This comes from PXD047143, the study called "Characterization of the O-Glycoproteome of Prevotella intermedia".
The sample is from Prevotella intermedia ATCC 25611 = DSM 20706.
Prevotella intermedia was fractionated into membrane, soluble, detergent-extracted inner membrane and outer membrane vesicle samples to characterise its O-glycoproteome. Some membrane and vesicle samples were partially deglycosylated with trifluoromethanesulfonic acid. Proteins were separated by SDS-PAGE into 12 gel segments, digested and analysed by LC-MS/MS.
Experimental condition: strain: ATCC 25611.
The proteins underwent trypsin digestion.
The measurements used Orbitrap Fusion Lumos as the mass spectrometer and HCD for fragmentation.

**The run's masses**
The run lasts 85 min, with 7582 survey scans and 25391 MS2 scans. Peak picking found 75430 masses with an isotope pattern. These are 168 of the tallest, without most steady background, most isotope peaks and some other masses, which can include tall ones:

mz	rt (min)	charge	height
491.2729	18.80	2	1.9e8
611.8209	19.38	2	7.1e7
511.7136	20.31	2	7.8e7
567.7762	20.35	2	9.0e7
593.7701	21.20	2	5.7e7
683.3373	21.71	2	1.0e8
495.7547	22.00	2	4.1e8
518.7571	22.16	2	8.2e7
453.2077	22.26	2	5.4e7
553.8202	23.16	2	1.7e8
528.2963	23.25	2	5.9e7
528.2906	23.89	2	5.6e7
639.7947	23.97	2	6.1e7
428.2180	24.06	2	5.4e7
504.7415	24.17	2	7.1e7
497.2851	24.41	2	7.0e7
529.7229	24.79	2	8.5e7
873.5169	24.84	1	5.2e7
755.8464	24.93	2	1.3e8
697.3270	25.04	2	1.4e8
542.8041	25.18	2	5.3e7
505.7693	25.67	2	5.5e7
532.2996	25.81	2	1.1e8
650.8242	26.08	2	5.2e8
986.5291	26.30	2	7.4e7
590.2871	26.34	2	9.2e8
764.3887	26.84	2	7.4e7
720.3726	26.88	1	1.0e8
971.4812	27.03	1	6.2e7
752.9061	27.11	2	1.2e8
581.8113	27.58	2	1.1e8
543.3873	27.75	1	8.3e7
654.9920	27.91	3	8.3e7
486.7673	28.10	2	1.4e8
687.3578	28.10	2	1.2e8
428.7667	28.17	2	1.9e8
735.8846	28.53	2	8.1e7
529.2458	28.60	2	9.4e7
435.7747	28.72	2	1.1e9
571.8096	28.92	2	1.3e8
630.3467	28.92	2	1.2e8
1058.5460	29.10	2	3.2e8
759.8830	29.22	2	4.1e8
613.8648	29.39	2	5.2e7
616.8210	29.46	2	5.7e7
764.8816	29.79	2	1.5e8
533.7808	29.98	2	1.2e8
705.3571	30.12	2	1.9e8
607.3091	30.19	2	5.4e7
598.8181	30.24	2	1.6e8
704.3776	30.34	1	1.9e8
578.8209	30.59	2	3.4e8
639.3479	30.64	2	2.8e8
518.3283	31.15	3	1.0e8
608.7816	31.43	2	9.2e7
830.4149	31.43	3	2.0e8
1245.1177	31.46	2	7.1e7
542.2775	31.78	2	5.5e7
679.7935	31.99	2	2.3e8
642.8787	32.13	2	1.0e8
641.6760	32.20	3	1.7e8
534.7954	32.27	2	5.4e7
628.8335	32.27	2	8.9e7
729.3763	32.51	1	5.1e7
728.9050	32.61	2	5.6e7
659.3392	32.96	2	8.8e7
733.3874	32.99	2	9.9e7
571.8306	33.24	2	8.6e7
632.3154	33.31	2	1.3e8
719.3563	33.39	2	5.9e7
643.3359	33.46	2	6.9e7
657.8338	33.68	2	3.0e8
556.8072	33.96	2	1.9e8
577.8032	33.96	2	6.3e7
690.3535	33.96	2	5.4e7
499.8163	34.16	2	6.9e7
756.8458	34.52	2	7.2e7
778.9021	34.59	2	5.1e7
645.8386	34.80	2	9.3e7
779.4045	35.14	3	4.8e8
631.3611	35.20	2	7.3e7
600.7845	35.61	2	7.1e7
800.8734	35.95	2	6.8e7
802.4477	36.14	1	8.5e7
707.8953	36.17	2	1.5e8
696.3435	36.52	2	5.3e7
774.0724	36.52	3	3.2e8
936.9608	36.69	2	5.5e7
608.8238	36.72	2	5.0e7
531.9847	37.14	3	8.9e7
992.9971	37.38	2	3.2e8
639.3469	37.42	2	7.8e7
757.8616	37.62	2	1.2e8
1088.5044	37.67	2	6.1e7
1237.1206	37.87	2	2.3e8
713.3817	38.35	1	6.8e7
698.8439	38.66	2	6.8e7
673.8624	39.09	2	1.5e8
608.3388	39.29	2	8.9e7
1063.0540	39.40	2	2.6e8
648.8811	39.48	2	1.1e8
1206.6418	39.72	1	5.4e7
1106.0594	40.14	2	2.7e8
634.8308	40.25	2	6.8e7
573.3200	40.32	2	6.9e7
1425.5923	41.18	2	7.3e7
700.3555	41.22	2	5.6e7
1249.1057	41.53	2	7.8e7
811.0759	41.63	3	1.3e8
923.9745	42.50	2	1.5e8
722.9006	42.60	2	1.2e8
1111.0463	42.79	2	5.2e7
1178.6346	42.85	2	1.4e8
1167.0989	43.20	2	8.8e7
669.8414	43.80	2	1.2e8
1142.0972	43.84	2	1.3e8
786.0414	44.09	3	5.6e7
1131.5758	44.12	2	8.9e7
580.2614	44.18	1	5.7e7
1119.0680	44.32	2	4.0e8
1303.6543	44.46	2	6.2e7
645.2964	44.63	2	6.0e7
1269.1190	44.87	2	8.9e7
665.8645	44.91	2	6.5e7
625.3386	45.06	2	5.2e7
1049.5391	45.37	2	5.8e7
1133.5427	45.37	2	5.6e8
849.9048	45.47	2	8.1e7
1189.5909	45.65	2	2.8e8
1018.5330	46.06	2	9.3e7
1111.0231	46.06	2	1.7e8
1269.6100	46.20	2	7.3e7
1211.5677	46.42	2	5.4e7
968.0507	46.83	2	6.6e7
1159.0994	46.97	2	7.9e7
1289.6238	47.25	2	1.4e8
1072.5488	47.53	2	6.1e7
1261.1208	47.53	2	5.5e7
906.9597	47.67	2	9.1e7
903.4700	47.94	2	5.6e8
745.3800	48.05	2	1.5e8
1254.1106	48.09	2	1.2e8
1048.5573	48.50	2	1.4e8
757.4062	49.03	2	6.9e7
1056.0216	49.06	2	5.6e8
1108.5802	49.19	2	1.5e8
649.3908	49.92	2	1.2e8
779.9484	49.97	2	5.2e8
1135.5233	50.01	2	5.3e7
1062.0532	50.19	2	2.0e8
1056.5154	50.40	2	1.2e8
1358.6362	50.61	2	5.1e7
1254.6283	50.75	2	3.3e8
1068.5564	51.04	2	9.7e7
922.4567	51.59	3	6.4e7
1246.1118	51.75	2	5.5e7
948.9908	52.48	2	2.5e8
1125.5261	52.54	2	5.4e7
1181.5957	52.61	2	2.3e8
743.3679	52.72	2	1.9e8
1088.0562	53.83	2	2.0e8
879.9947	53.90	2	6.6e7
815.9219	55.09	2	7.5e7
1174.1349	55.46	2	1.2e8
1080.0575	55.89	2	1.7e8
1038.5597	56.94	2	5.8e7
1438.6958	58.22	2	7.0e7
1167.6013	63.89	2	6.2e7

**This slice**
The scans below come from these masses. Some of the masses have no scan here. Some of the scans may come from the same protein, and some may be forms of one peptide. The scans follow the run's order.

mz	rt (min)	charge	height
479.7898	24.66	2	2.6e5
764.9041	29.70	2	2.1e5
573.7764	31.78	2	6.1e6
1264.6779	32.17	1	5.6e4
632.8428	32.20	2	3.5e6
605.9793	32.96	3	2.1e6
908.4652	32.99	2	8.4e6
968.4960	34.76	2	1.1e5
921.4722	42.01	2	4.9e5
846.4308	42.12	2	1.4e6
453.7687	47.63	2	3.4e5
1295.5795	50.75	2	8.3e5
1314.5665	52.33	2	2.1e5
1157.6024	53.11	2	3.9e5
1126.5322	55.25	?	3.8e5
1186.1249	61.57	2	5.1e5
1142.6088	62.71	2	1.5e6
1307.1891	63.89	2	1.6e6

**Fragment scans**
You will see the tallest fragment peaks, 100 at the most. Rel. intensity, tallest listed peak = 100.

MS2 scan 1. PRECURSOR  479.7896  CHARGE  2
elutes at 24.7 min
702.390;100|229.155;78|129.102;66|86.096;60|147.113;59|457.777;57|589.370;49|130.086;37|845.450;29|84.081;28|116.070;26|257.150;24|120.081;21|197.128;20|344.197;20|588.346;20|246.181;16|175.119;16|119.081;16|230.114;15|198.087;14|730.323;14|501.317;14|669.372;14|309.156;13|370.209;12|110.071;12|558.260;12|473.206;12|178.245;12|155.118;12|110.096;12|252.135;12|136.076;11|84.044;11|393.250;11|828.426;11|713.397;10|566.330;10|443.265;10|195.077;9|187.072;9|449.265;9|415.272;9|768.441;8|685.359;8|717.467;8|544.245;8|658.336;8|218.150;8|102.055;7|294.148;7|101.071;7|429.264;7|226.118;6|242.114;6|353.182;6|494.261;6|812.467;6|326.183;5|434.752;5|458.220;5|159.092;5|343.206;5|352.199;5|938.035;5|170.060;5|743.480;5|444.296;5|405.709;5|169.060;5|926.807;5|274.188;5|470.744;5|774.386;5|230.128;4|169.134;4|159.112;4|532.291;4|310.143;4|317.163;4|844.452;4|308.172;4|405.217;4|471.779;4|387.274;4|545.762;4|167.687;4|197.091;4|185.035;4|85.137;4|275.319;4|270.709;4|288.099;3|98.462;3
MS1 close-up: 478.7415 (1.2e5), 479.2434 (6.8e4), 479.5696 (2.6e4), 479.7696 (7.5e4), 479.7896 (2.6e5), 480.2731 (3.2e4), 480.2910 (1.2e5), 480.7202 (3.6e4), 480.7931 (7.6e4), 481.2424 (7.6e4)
Proposed sequence: [Delta:H(2)C(2)]-TNKPVFVK - likely
From: DNA topoisomerase 1 (topA, A0A2D3LIQ7), if the peptide is right
Explained peaks: 84.081 = imm K-NH3, 120.081 = imm F, 129.102 = y(1)-H2O+, 130.086 = y(1)-NH3+, 147.113 = y(1)+, 229.155 = y(2)-NH3+, 242.114 = b(2)+, 246.181 = y(2)+, 344.197 = int. PVF, 352.199 = b(3)-H2O+, 353.182 = b(3)-NH3+, 370.209 = b(3)+, 393.250 = y(3)+, 443.265 = int. PVFV, 566.330 = b(5)+, 589.370 = y(5)+, 713.397 = b(6)+, 717.467 = y(6)+, 812.467 = b(7)+

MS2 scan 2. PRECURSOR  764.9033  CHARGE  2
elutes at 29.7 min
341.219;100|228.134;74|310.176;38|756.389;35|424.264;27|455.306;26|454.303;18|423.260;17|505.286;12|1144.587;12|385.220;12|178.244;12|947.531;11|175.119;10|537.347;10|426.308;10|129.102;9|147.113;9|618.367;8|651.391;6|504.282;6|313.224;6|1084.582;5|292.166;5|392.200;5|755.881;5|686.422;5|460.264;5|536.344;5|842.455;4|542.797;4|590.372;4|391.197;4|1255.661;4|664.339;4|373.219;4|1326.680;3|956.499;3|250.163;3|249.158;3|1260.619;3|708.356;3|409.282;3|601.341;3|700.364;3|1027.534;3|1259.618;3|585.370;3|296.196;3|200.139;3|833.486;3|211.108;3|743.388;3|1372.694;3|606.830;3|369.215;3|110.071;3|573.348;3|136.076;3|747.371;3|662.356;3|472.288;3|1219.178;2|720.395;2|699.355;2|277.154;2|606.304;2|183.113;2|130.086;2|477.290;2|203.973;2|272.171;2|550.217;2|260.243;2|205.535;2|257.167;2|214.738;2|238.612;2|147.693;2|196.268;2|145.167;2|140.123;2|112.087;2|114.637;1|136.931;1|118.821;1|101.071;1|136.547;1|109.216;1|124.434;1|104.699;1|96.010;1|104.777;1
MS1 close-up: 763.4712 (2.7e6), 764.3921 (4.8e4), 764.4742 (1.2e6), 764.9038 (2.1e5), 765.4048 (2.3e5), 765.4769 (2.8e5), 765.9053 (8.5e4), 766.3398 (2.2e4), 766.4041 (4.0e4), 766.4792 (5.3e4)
Proposed sequence: RLDMNLVNAQQAR - probable
From: DNA topoisomerase 1 (topA, A0A2D3LIQ7)
Explained peaks: 101.071 = imm Q, 112.087 = imm R-NH3, 175.119 = y(1)+, 385.220 = b(3)+, 743.388 = b(6)+, 756.389 = precursor-NH3++, 842.455 = b(7)+, 956.499 = b(8)+, 1027.534 = b(9)+, 1144.587 = y(10)+, 1259.618 = y(11)+, 1260.619 = y(11)+ 13C, 1372.694 = y(12)+

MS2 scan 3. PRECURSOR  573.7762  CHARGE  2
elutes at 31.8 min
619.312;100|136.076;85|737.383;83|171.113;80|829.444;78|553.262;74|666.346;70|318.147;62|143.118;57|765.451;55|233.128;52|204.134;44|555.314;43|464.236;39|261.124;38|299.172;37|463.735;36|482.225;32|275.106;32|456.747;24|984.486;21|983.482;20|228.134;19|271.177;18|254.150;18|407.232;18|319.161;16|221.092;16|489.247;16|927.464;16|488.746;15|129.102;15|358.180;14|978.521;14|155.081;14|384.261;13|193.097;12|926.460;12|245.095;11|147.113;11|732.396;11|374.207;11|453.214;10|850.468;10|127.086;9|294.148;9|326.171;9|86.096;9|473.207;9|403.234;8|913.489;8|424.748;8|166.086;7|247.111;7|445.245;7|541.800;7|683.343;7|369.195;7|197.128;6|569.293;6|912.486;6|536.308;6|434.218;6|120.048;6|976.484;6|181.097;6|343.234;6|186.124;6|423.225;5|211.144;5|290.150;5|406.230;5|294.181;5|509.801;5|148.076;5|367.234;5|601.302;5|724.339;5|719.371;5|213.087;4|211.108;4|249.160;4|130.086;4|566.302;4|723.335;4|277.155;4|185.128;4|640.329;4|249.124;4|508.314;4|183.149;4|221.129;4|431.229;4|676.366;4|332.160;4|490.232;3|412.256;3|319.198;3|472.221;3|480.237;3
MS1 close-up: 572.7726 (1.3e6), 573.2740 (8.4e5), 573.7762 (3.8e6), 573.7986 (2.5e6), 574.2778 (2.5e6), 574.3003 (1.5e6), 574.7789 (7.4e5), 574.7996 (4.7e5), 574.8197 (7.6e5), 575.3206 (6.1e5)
Proposed sequence: YGPYIAYDGK - confident
From: DNA topoisomerase 1 (topA, A0A2D3LIQ7)
Explained peaks: 86.096 = imm L/I, 129.102 = y(1)-H2O+, 130.086 = y(1)-NH3+, 136.076 = imm Y, 147.113 = y(1)+, 186.124 = y(2)-H2O+, 193.097 = a(2)+, 204.134 = y(2)+, 221.092 = b(2)+, 290.150 = a(3)+, 318.147 = b(3)+, 319.161 = y(3)+, 374.207 = int. PYI, 431.229 = int. GPYI, 445.245 = int. PYIA, 463.735 = y(8)++, 464.236 = y(8)++ 13C, 482.225 = y(4)+, 553.262 = y(5)+, 666.346 = y(6)+, 723.335 = int. PYIAYD, 926.460 = y(8)+, 983.482 = y(9)+, 984.486 = y(9)+ 13C
Looks chimeric with: AVM[Oxidation]PLPDLM[Oxidation]K, charge 2, m/z 573.80; its peaks: 171.113 = b(2)+, 294.148 = y(2)+, 407.232 = y(3)+, 619.312 = y(5)+, 732.396 = y(6)+, 829.444 = y(7)+, 976.484 = y(8)+

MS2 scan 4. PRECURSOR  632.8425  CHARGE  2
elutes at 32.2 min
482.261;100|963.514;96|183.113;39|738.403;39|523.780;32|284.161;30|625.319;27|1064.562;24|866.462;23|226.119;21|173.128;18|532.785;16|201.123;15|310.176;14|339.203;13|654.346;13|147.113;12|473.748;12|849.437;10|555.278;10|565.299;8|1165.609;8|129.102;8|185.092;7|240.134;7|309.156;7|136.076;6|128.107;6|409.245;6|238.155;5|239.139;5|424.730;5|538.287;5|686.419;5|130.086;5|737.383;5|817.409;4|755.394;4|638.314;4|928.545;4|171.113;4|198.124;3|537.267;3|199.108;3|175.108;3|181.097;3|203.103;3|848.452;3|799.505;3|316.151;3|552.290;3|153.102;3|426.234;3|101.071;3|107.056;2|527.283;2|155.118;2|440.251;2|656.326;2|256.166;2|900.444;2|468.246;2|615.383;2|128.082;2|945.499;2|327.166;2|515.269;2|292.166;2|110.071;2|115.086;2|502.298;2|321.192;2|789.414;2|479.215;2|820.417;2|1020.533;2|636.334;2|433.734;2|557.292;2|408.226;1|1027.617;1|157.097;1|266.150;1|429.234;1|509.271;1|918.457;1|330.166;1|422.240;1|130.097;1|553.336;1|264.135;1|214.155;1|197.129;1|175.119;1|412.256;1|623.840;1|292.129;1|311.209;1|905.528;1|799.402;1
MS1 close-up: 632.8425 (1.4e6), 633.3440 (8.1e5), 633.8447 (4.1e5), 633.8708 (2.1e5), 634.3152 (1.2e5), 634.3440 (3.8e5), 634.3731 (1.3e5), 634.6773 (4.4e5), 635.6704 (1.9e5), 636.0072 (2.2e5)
Proposed sequence: VTTPQISEVYK - confident
From: Uncharacterized protein (CTI18_09965, A0A2G8I6W3)
Explained peaks: 101.071 = imm Q, 129.102 = y(1)-H2O+, 130.086 = y(1)-NH3+, 136.076 = imm Y, 147.113 = y(1)+, 171.113 = int. TP-CO, 173.128 = a(2)+, 175.108 = int. TT-CO, 181.097 = int. TP-H2O, 183.113 = b(2)-H2O+, 185.092 = int. TT-H2O, 198.124 = int. PQ-CO, 199.108 = int. TP, 201.123 = b(2)+, 203.103 = int. TT, 226.119 = int. PQ, 284.161 = b(3)-H2O+, 292.166 = y(2)-H2O+, 309.156 = int. TPQ-H2O, 310.176 = y(2)+, 316.151 = int. SEV, 327.166 = int. TPQ, 330.166 = int. ISE, 339.203 = int. PQI, 409.245 = y(3)+, 424.730 = y(7)-H2O++, 426.234 = int. PQIS, 429.234 = int. ISEV, 433.734 = y(7)++, 440.251 = int. TPQI, 473.748 = y(8)-NH3++, 479.215 = int. SEVY, 482.261 = y(8)++, 509.271 = b(5)-H2O+, 523.780 = y(9)-H2O++, 527.283 = b(5)+, 532.785 = y(9)++, 538.287 = y(4)+, 555.278 = int. PQISE, 623.840 = precursor-H2O++, 625.319 = y(5)+, 654.346 = int. PQISEV, 738.403 = y(6)+, 848.452 = y(7)-H2O+, 849.437 = y(7)-NH3+, 866.462 = y(7)+, 945.499 = y(8)-H2O+, 963.514 = y(8)+, 1064.562 = y(9)+, 1165.609 = y(10)+

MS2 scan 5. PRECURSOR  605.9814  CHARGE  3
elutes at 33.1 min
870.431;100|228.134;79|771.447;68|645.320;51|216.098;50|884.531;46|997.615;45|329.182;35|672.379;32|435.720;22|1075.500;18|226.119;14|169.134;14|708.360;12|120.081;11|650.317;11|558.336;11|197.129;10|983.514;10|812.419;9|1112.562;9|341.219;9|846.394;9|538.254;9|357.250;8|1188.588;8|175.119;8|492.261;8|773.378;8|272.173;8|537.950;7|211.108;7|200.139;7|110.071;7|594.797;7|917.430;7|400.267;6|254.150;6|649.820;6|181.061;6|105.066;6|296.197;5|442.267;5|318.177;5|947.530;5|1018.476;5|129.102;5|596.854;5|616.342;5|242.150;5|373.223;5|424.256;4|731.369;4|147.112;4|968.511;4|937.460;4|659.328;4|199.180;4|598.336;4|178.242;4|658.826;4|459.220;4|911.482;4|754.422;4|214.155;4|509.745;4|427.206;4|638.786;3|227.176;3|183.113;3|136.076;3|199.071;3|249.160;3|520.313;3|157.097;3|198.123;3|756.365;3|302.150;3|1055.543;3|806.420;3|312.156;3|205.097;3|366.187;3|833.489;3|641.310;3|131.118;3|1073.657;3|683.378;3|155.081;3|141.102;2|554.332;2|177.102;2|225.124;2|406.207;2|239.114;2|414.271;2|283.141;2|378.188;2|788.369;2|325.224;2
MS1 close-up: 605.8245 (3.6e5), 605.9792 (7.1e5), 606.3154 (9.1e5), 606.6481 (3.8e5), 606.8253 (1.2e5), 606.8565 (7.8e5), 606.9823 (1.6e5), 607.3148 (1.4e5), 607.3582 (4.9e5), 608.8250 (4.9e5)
Proposed sequence: FGPVVQIGTADDTDKPR - confident
From: DNA topoisomerase 1 (topA, A0A2D3LIQ7)
Explained peaks: 120.081 = imm F, 175.119 = y(1)+, 177.102 = a(2)+, 205.097 = b(2)+, 272.173 = y(2)+, 302.150 = b(3)+, 366.187 = y(6)++, 400.267 = y(3)+, 459.220 = y(8)++, 509.745 = y(9)++, 537.950 = y(15)+++, 538.254 = y(10)++, 594.797 = y(11)++, 598.336 = y(5)-H2O+, 616.342 = y(5)+, 649.820 = y(12)-H2O++, 650.317 = y(12)-NH3++, 658.826 = y(12)++, 659.328 = y(12)++ 13C, 708.360 = y(13)++, 731.369 = y(6)+, 806.420 = y(15)++, 846.394 = y(7)+, 917.430 = y(8)+, 1018.476 = y(9)+, 1075.500 = y(10)+, 1188.588 = y(11)+
Looks chimeric with: SQLIVNGNVIR, charge 2, m/z 606.86; its peaks: 216.098 = b(2)+, 329.182 = b(3)+, 442.267 = b(4)+, 558.336 = y(5)+, 672.379 = y(6)+, 771.447 = y(7)+, 884.531 = y(8)+, 997.615 = y(9)+

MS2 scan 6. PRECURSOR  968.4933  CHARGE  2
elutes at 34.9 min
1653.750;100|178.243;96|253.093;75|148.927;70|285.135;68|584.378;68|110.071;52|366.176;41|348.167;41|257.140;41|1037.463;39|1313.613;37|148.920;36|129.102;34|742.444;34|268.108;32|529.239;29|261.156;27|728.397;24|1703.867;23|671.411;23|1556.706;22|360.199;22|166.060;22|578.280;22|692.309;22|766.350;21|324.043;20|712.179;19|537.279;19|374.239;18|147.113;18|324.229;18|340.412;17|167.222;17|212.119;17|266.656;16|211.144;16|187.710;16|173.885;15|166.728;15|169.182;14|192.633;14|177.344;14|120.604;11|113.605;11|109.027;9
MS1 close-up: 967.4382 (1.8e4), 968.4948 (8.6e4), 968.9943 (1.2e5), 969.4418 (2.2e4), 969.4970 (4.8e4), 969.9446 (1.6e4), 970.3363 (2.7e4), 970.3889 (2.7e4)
Proposed sequence: HDIYYTSNTVASPILNK - confident
From: DUF4595 domain-containing protein (CTM50_11105, A0A246EX88)
Explained peaks: 110.071 = imm H, 129.102 = y(1)-H2O+, 147.113 = y(1)+, 253.093 = b(2)+, 261.156 = y(2)+, 324.229 = int. PIL, 348.167 = b(3)-H2O+, 366.176 = b(3)+, 374.239 = y(3)+, 529.239 = b(4)+, 584.378 = y(5)+, 671.411 = y(6)+, 692.309 = b(5)+, 742.444 = y(7)+

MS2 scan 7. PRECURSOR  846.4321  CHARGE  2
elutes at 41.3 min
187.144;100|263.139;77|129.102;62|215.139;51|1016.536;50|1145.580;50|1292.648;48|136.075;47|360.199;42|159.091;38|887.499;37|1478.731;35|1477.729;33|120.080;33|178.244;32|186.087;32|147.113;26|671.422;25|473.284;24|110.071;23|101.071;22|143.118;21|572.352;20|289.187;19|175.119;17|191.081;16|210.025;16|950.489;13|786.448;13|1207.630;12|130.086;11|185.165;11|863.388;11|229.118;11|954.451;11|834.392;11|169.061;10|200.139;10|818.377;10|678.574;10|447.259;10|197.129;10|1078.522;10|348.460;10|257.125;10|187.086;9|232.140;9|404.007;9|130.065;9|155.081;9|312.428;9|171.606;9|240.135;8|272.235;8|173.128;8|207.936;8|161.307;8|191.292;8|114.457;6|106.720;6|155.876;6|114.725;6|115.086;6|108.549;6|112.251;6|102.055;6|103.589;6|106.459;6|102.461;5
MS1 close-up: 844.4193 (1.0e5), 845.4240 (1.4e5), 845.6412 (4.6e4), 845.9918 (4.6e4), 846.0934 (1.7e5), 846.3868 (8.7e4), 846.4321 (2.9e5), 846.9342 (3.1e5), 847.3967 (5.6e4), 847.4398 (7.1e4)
Proposed sequence: TIGQFEETDVVIGAGR - confident
From: DNA topoisomerase 1 (topA, A0A2D3LIQ7)
Explained peaks: 101.071 = imm Q, 102.055 = imm E, 120.080 = imm F, 175.119 = y(1)+, 186.087 = int. GQ, 187.144 = a(2)+, 197.129 = b(2)-H2O+, 215.139 = b(2)+, 232.140 = y(2)+, 360.199 = y(4)+, 473.284 = y(5)+, 572.352 = y(6)+, 671.422 = y(7)+, 786.448 = y(8)+, 887.499 = y(9)+, 1016.536 = y(10)+, 1145.580 = y(11)+, 1292.648 = y(12)+, 1477.729 = y(14)+, 1478.731 = y(14)+ 13C

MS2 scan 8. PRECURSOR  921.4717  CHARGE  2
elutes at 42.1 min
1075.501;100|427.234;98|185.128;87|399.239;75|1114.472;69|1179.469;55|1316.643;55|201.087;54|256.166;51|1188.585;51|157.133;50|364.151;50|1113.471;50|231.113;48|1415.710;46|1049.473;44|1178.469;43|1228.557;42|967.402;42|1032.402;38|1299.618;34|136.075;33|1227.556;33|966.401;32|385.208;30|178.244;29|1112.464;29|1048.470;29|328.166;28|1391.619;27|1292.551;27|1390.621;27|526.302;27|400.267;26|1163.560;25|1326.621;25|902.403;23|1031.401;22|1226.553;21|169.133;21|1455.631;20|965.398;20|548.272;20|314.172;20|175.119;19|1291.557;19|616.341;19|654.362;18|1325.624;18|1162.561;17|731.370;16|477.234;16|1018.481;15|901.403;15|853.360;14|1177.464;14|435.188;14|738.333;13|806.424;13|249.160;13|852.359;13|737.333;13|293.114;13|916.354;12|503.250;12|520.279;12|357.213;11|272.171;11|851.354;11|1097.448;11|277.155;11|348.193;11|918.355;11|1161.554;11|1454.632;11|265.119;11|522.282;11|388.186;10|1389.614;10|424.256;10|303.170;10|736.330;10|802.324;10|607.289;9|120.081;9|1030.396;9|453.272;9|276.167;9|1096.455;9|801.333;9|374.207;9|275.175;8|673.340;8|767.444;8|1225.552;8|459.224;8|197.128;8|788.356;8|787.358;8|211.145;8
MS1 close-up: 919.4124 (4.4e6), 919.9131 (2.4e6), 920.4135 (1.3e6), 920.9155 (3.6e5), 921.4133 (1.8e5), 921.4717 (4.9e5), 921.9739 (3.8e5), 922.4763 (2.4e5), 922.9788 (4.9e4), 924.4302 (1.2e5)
Relative to scan 5, the neutral mass is about 26.01 Da heavier. Shared peaks include that scan's y(3)+, y(5)+, y(6)+, y(8)++, y(9)+, y(10)+, y(11)+ and y(15)++. Moved by the same mass: scan 5's b(3)+ to 328.166.
Proposed sequence: [Delta:H(2)C(2)]-FGPVVQIGTADDTDKPR - probable
From: DNA topoisomerase 1 (topA, A0A2D3LIQ7)
Explained peaks: 120.081 = imm F, 175.119 = y(1)+, 231.113 = b(2)+, 272.171 = y(2)+, 328.166 = b(3)+, 399.239 = a(4)+, 400.267 = y(3)+, 424.256 = int. PVVQ, 427.234 = b(4)+, 459.224 = y(8)++, 526.302 = b(5)+, 616.341 = y(5)+, 654.362 = b(6)+, 731.370 = y(6)+, 767.444 = b(7)+, 806.424 = y(15)++, 1018.481 = y(9)+, 1075.501 = y(10)+, 1188.585 = y(11)+, 1299.618 = y(12)-NH3+, 1316.643 = y(12)+, 1415.710 = y(13)+

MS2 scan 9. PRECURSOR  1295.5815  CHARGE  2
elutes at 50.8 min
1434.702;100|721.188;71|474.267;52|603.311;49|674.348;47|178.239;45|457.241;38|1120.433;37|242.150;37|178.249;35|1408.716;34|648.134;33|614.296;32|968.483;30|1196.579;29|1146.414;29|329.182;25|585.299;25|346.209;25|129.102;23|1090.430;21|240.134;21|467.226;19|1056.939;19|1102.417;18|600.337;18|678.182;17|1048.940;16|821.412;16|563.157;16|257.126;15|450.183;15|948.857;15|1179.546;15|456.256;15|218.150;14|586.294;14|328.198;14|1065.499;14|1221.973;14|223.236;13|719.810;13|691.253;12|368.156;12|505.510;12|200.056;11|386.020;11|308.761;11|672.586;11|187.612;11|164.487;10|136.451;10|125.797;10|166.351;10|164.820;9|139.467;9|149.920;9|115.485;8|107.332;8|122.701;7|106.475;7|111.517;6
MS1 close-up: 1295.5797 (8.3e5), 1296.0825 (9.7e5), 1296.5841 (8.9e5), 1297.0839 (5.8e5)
Proposed sequence: no confident match

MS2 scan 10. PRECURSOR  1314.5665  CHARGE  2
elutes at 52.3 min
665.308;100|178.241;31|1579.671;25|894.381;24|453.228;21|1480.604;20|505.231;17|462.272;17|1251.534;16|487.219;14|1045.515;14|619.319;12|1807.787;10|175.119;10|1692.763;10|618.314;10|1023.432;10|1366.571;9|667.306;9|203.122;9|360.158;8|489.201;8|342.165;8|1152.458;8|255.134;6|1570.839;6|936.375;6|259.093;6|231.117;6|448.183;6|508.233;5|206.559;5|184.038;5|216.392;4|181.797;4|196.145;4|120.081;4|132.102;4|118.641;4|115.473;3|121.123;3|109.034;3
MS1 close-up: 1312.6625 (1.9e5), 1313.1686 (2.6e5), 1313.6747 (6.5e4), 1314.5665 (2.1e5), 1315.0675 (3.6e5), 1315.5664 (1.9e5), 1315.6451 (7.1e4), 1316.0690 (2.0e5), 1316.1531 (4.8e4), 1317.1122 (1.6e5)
Proposed sequence: MVEEFNADIVNDVEEGGDPDMFR - confident
From: dihydropteroate synthase (PI172_0127, A0AAD1BGE0)
Explained peaks: 120.081 = imm F, 175.119 = y(1)+, 203.122 = a(2)+, 231.117 = b(2)+, 259.093 = int. EE, 360.158 = b(3)+, 448.183 = int. FNAD, 453.228 = y(3)+, 489.201 = b(4)+, 505.231 = int. VEEF, 665.308 = y(5)+, 894.381 = y(8)+, 936.375 = b(8)+, 1023.432 = y(9)+, 1152.458 = y(10)+, 1251.534 = y(11)+, 1366.571 = y(12)+, 1480.604 = y(13)+, 1579.671 = y(14)+, 1692.763 = y(15)+, 1807.787 = y(16)+

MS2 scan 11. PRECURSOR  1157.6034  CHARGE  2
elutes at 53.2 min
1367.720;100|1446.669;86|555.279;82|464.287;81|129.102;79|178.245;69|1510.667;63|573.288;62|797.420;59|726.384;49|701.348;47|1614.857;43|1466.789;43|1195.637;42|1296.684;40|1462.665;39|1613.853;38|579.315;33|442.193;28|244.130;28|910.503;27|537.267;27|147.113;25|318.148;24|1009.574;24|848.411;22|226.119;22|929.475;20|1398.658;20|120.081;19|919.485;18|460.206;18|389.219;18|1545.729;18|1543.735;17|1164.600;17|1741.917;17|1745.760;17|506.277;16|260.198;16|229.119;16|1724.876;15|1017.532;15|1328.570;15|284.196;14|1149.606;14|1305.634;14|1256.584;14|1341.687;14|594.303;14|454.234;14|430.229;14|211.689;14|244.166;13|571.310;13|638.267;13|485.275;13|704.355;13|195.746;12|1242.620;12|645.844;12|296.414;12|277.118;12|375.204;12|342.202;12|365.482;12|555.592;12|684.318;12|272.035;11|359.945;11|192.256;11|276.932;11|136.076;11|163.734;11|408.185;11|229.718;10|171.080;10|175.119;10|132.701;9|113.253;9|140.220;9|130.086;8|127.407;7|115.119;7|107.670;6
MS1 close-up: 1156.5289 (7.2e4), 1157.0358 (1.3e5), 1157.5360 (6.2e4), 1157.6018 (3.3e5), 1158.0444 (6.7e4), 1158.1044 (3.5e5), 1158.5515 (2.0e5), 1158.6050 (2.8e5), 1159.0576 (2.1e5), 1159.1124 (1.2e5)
Proposed sequence: ESDKLQFVATGEVIAFDGFLK - confident
From: DNA topoisomerase 1 (topA, A0A2D3LIQ7)
Explained peaks: 120.081 = imm F, 129.102 = y(1)-H2O+, 130.086 = y(1)-NH3+, 147.113 = y(1)+, 229.119 = int. EV, 244.130 = int. DK, 260.198 = y(2)+, 284.196 = int. VIA, 342.202 = int. EVI, 375.204 = int. QFV, 389.219 = int. LQF, 442.193 = b(4)-H2O+, 460.206 = b(4)+, 464.287 = y(4)+, 485.275 = int. DKLQ, 555.279 = b(5)-H2O+, 573.288 = b(5)+, 579.315 = y(5)+, 684.318 = b(6)-NH3+, 701.348 = b(6)+, 726.384 = y(6)+, 797.420 = y(7)+, 848.411 = b(7)+, 910.503 = y(8)+, 919.485 = y(17)-NH3++, 929.475 = b(8)-H2O+, 1009.574 = y(9)+, 1195.637 = y(11)+, 1296.684 = y(12)+, 1305.634 = b(12)+, 1367.720 = y(13)+, 1466.789 = y(14)+, 1613.853 = y(15)+, 1614.857 = y(15)+ 13C, 1724.876 = y(16)-NH3+, 1741.917 = y(16)+

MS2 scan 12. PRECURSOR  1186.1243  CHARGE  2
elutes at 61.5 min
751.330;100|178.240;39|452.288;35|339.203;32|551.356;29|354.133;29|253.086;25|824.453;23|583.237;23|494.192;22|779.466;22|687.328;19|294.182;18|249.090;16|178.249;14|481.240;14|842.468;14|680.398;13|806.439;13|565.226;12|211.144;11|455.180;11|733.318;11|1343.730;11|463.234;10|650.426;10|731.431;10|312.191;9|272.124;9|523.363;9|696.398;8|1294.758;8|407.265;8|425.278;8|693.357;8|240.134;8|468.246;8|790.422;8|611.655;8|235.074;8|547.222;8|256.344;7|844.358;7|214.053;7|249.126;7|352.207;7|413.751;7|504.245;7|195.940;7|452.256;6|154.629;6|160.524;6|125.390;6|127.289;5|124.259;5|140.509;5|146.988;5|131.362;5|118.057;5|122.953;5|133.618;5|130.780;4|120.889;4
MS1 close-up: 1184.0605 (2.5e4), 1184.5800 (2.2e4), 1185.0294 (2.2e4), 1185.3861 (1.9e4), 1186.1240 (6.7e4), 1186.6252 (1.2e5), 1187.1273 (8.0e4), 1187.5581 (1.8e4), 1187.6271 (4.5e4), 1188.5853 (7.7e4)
Proposed sequence: STTQPLTLPLQLVVEPAAGTTM[Oxidation]S - probable
From: Hemin-binding protein (CTI16_00460, A0AAJ3V988)
Explained peaks: 235.074 = y(2)-H2O+, 240.134 = int. PAA, 253.086 = y(2)+, 272.124 = b(3)-H2O+, 294.182 = int. PLT-H2O, 312.191 = int. PLT, 339.203 = int. QPL, 354.133 = y(3)+, 425.278 = int. PLTL, 452.288 = int. LPLQ, 455.180 = y(4)+, 494.192 = y(5)-H2O+, 551.356 = int. PLQLV, 565.226 = y(6)-H2O+, 583.237 = y(6)+, 650.426 = int. PLQLVV, 687.328 = y(8)-CH4SO+, 733.318 = y(8)-H2O+, 751.330 = y(8)+, 824.453 = b(8)-H2O+, 842.468 = b(8)+

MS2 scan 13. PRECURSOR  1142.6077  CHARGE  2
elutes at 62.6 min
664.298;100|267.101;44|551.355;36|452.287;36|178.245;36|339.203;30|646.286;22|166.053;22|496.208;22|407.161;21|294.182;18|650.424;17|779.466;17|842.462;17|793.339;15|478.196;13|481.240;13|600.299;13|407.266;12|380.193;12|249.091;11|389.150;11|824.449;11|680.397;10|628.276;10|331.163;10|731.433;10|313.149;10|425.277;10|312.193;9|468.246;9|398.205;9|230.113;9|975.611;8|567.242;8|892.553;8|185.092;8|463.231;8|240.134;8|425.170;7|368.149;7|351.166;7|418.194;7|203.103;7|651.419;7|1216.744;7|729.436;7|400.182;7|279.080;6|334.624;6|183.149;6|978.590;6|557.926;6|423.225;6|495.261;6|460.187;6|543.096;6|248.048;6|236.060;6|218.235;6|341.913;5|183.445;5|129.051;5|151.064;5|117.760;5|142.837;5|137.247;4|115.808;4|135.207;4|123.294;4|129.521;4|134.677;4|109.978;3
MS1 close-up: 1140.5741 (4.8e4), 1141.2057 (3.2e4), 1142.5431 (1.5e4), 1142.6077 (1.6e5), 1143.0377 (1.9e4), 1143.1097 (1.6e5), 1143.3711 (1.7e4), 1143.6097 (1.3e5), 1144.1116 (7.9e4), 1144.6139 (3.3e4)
Compared with scan 12, the neutral mass is about 87.03 Da lighter. Shared peaks include scan 12's b(8)+. Moved by the same mass: that scan's y(2)+ to 166.053 (y(1)+ here), y(3)+ to 267.101 (y(2)+ here), y(4)+ to 368.149 (y(3)+ here), y(6)+ to 496.208 (y(5)+ here), y(8)+ to 664.298 (y(7)+ here).
Proposed sequence: STTQPLTLPLQLVVEPAAGTTM[Oxidation] - probable
From: Hemin-binding protein (CTI16_00460, A0AAJ3V988)
Explained peaks: 166.053 = y(1)+, 203.103 = y(2)-CH4SO+, 230.113 = int. AGT, 240.134 = int. PAA, 249.091 = y(2)-H2O+, 267.101 = y(2)+, 294.182 = int. PLT-H2O, 312.193 = int. PLT, 313.149 = int. TTQ-H2O, 331.163 = int. TTQ, 339.203 = int. QPL, 368.149 = y(3)+, 398.205 = int. PAAGT, 400.182 = b(4)-H2O+, 407.161 = y(4)-H2O+, 418.194 = b(4)+, 425.170 = y(4)+, 425.277 = int. PLTL, 452.287 = int. LPLQ, 478.196 = y(5)-H2O+, 496.208 = y(5)+, 551.355 = int. PLQLV, 567.242 = y(6)+, 600.299 = y(7)-CH4SO+, 646.286 = y(7)-H2O+, 650.424 = int. PLQLVV, 664.298 = y(7)+, 793.339 = y(8)+, 824.449 = b(8)-H2O+, 842.462 = b(8)+

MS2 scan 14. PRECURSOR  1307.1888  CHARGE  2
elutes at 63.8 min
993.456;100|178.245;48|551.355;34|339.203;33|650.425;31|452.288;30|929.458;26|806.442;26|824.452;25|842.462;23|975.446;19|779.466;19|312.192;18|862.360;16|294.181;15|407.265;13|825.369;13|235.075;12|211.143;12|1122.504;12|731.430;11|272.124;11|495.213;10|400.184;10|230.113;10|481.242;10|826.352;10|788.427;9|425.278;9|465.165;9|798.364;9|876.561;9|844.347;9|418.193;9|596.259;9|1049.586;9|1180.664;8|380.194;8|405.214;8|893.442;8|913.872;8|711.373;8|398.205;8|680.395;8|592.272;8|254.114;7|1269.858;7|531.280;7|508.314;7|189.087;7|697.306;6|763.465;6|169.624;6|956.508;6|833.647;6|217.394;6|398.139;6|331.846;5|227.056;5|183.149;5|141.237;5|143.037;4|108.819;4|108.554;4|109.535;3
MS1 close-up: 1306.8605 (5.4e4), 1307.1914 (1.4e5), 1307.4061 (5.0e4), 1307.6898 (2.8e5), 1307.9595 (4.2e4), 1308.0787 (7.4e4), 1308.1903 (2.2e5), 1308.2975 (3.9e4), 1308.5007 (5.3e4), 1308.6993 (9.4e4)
Compared with scan 12, this peptide measures about 242.13 Da heavier. Recurring here: that scan's b(8)+. Moved by the same mass: that scan's y(2)+ to 495.213 (y(4)+ here), y(3)+ to 596.259 (y(5)+ here), y(4)+ to 697.306 (y(6)+ here), y(6)+ to 825.369 (y(8)+ here), y(8)+ to 993.456 (y(10)+ here).
Proposed sequence: STTQPLTLPLQLVVEPAAGTTM[Oxidation]SEL - probable
From: Hemin-binding protein (CTI16_00460, A0AAJ3V988)
Explained peaks: 189.087 = b(2)+, 230.113 = int. AGT, 272.124 = b(3)-H2O+, 294.181 = int. PLT-H2O, 312.192 = int. PLT, 339.203 = int. QPL, 398.205 = int. PAAGT, 400.184 = b(4)-H2O+, 418.193 = b(4)+, 425.278 = int. PLTL, 452.288 = int. LPLQ, 465.165 = int. TM[Oxidation]SE, 495.213 = y(4)+, 551.355 = int. PLQLV, 596.259 = y(5)+, 650.425 = int. PLQLVV, 697.306 = y(6)+, 711.373 = b(7)-H2O+, 824.452 = b(8)-H2O+, 825.369 = y(8)+, 842.462 = b(8)+, 929.458 = y(10)-CH4SO+, 975.446 = y(10)-H2O+, 993.456 = y(10)+, 1122.504 = y(11)+, 1180.664 = b(11)+

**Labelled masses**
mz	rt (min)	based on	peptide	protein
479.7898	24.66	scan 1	[Delta:H(2)C(2)]-TNKPVFVK (uncertain)	topA, if the peptide is right
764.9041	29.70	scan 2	RLDMNLVNAQQAR	topA
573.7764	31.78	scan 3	YGPYIAYDGK	topA
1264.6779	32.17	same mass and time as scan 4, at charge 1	VTTPQISEVYK	Uncharacterized protein (A0A2G8I6W3)
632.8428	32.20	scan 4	VTTPQISEVYK	Uncharacterized protein (A0A2G8I6W3)
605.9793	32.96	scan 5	FGPVVQIGTADDTDKPR	topA
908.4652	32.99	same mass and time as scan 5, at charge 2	FGPVVQIGTADDTDKPR	topA
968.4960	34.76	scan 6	HDIYYTSNTVASPILNK	DUF4595 domain-containing protein (A0A246EX88)
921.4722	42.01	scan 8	[Delta:H(2)C(2)]-FGPVVQIGTADDTDKPR	topA
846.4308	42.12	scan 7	TIGQFEETDVVIGAGR	topA
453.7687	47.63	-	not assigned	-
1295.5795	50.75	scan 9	not assigned	-
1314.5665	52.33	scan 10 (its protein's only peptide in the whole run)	MVEEFNADIVNDVEEGGDPDMFR	dihydropteroate synthase (A0AAD1BGE0) (rests on one peptide)
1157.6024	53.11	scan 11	ESDKLQFVATGEVIAFDGFLK	topA
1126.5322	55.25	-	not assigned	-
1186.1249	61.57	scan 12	STTQPLTLPLQLVVEPAAGTTM[Oxidation]S	Hemin-binding protein (A0AAJ3V988)
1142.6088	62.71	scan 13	STTQPLTLPLQLVVEPAAGTTM[Oxidation]	Hemin-binding protein (A0AAJ3V988)
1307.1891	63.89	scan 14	STTQPLTLPLQLVVEPAAGTTM[Oxidation]SEL	Hemin-binding protein (A0AAJ3V988)

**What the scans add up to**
- Scans 2, 3, 5, 7, 8 and 11: 5 peptides of DNA topoisomerase 1 (topA, A0A2D3LIQ7). These scans cover residues 126-138, 388-408, 617-633, 660-675 and 735-744 of its 781 residues. Scan 1 may belong here too.
- Scans 12, 13 and 14: 3 peptides of Hemin-binding protein (CTI16_00460, A0AAJ3V988). These scans cover residues 185-209 of its 622 residues.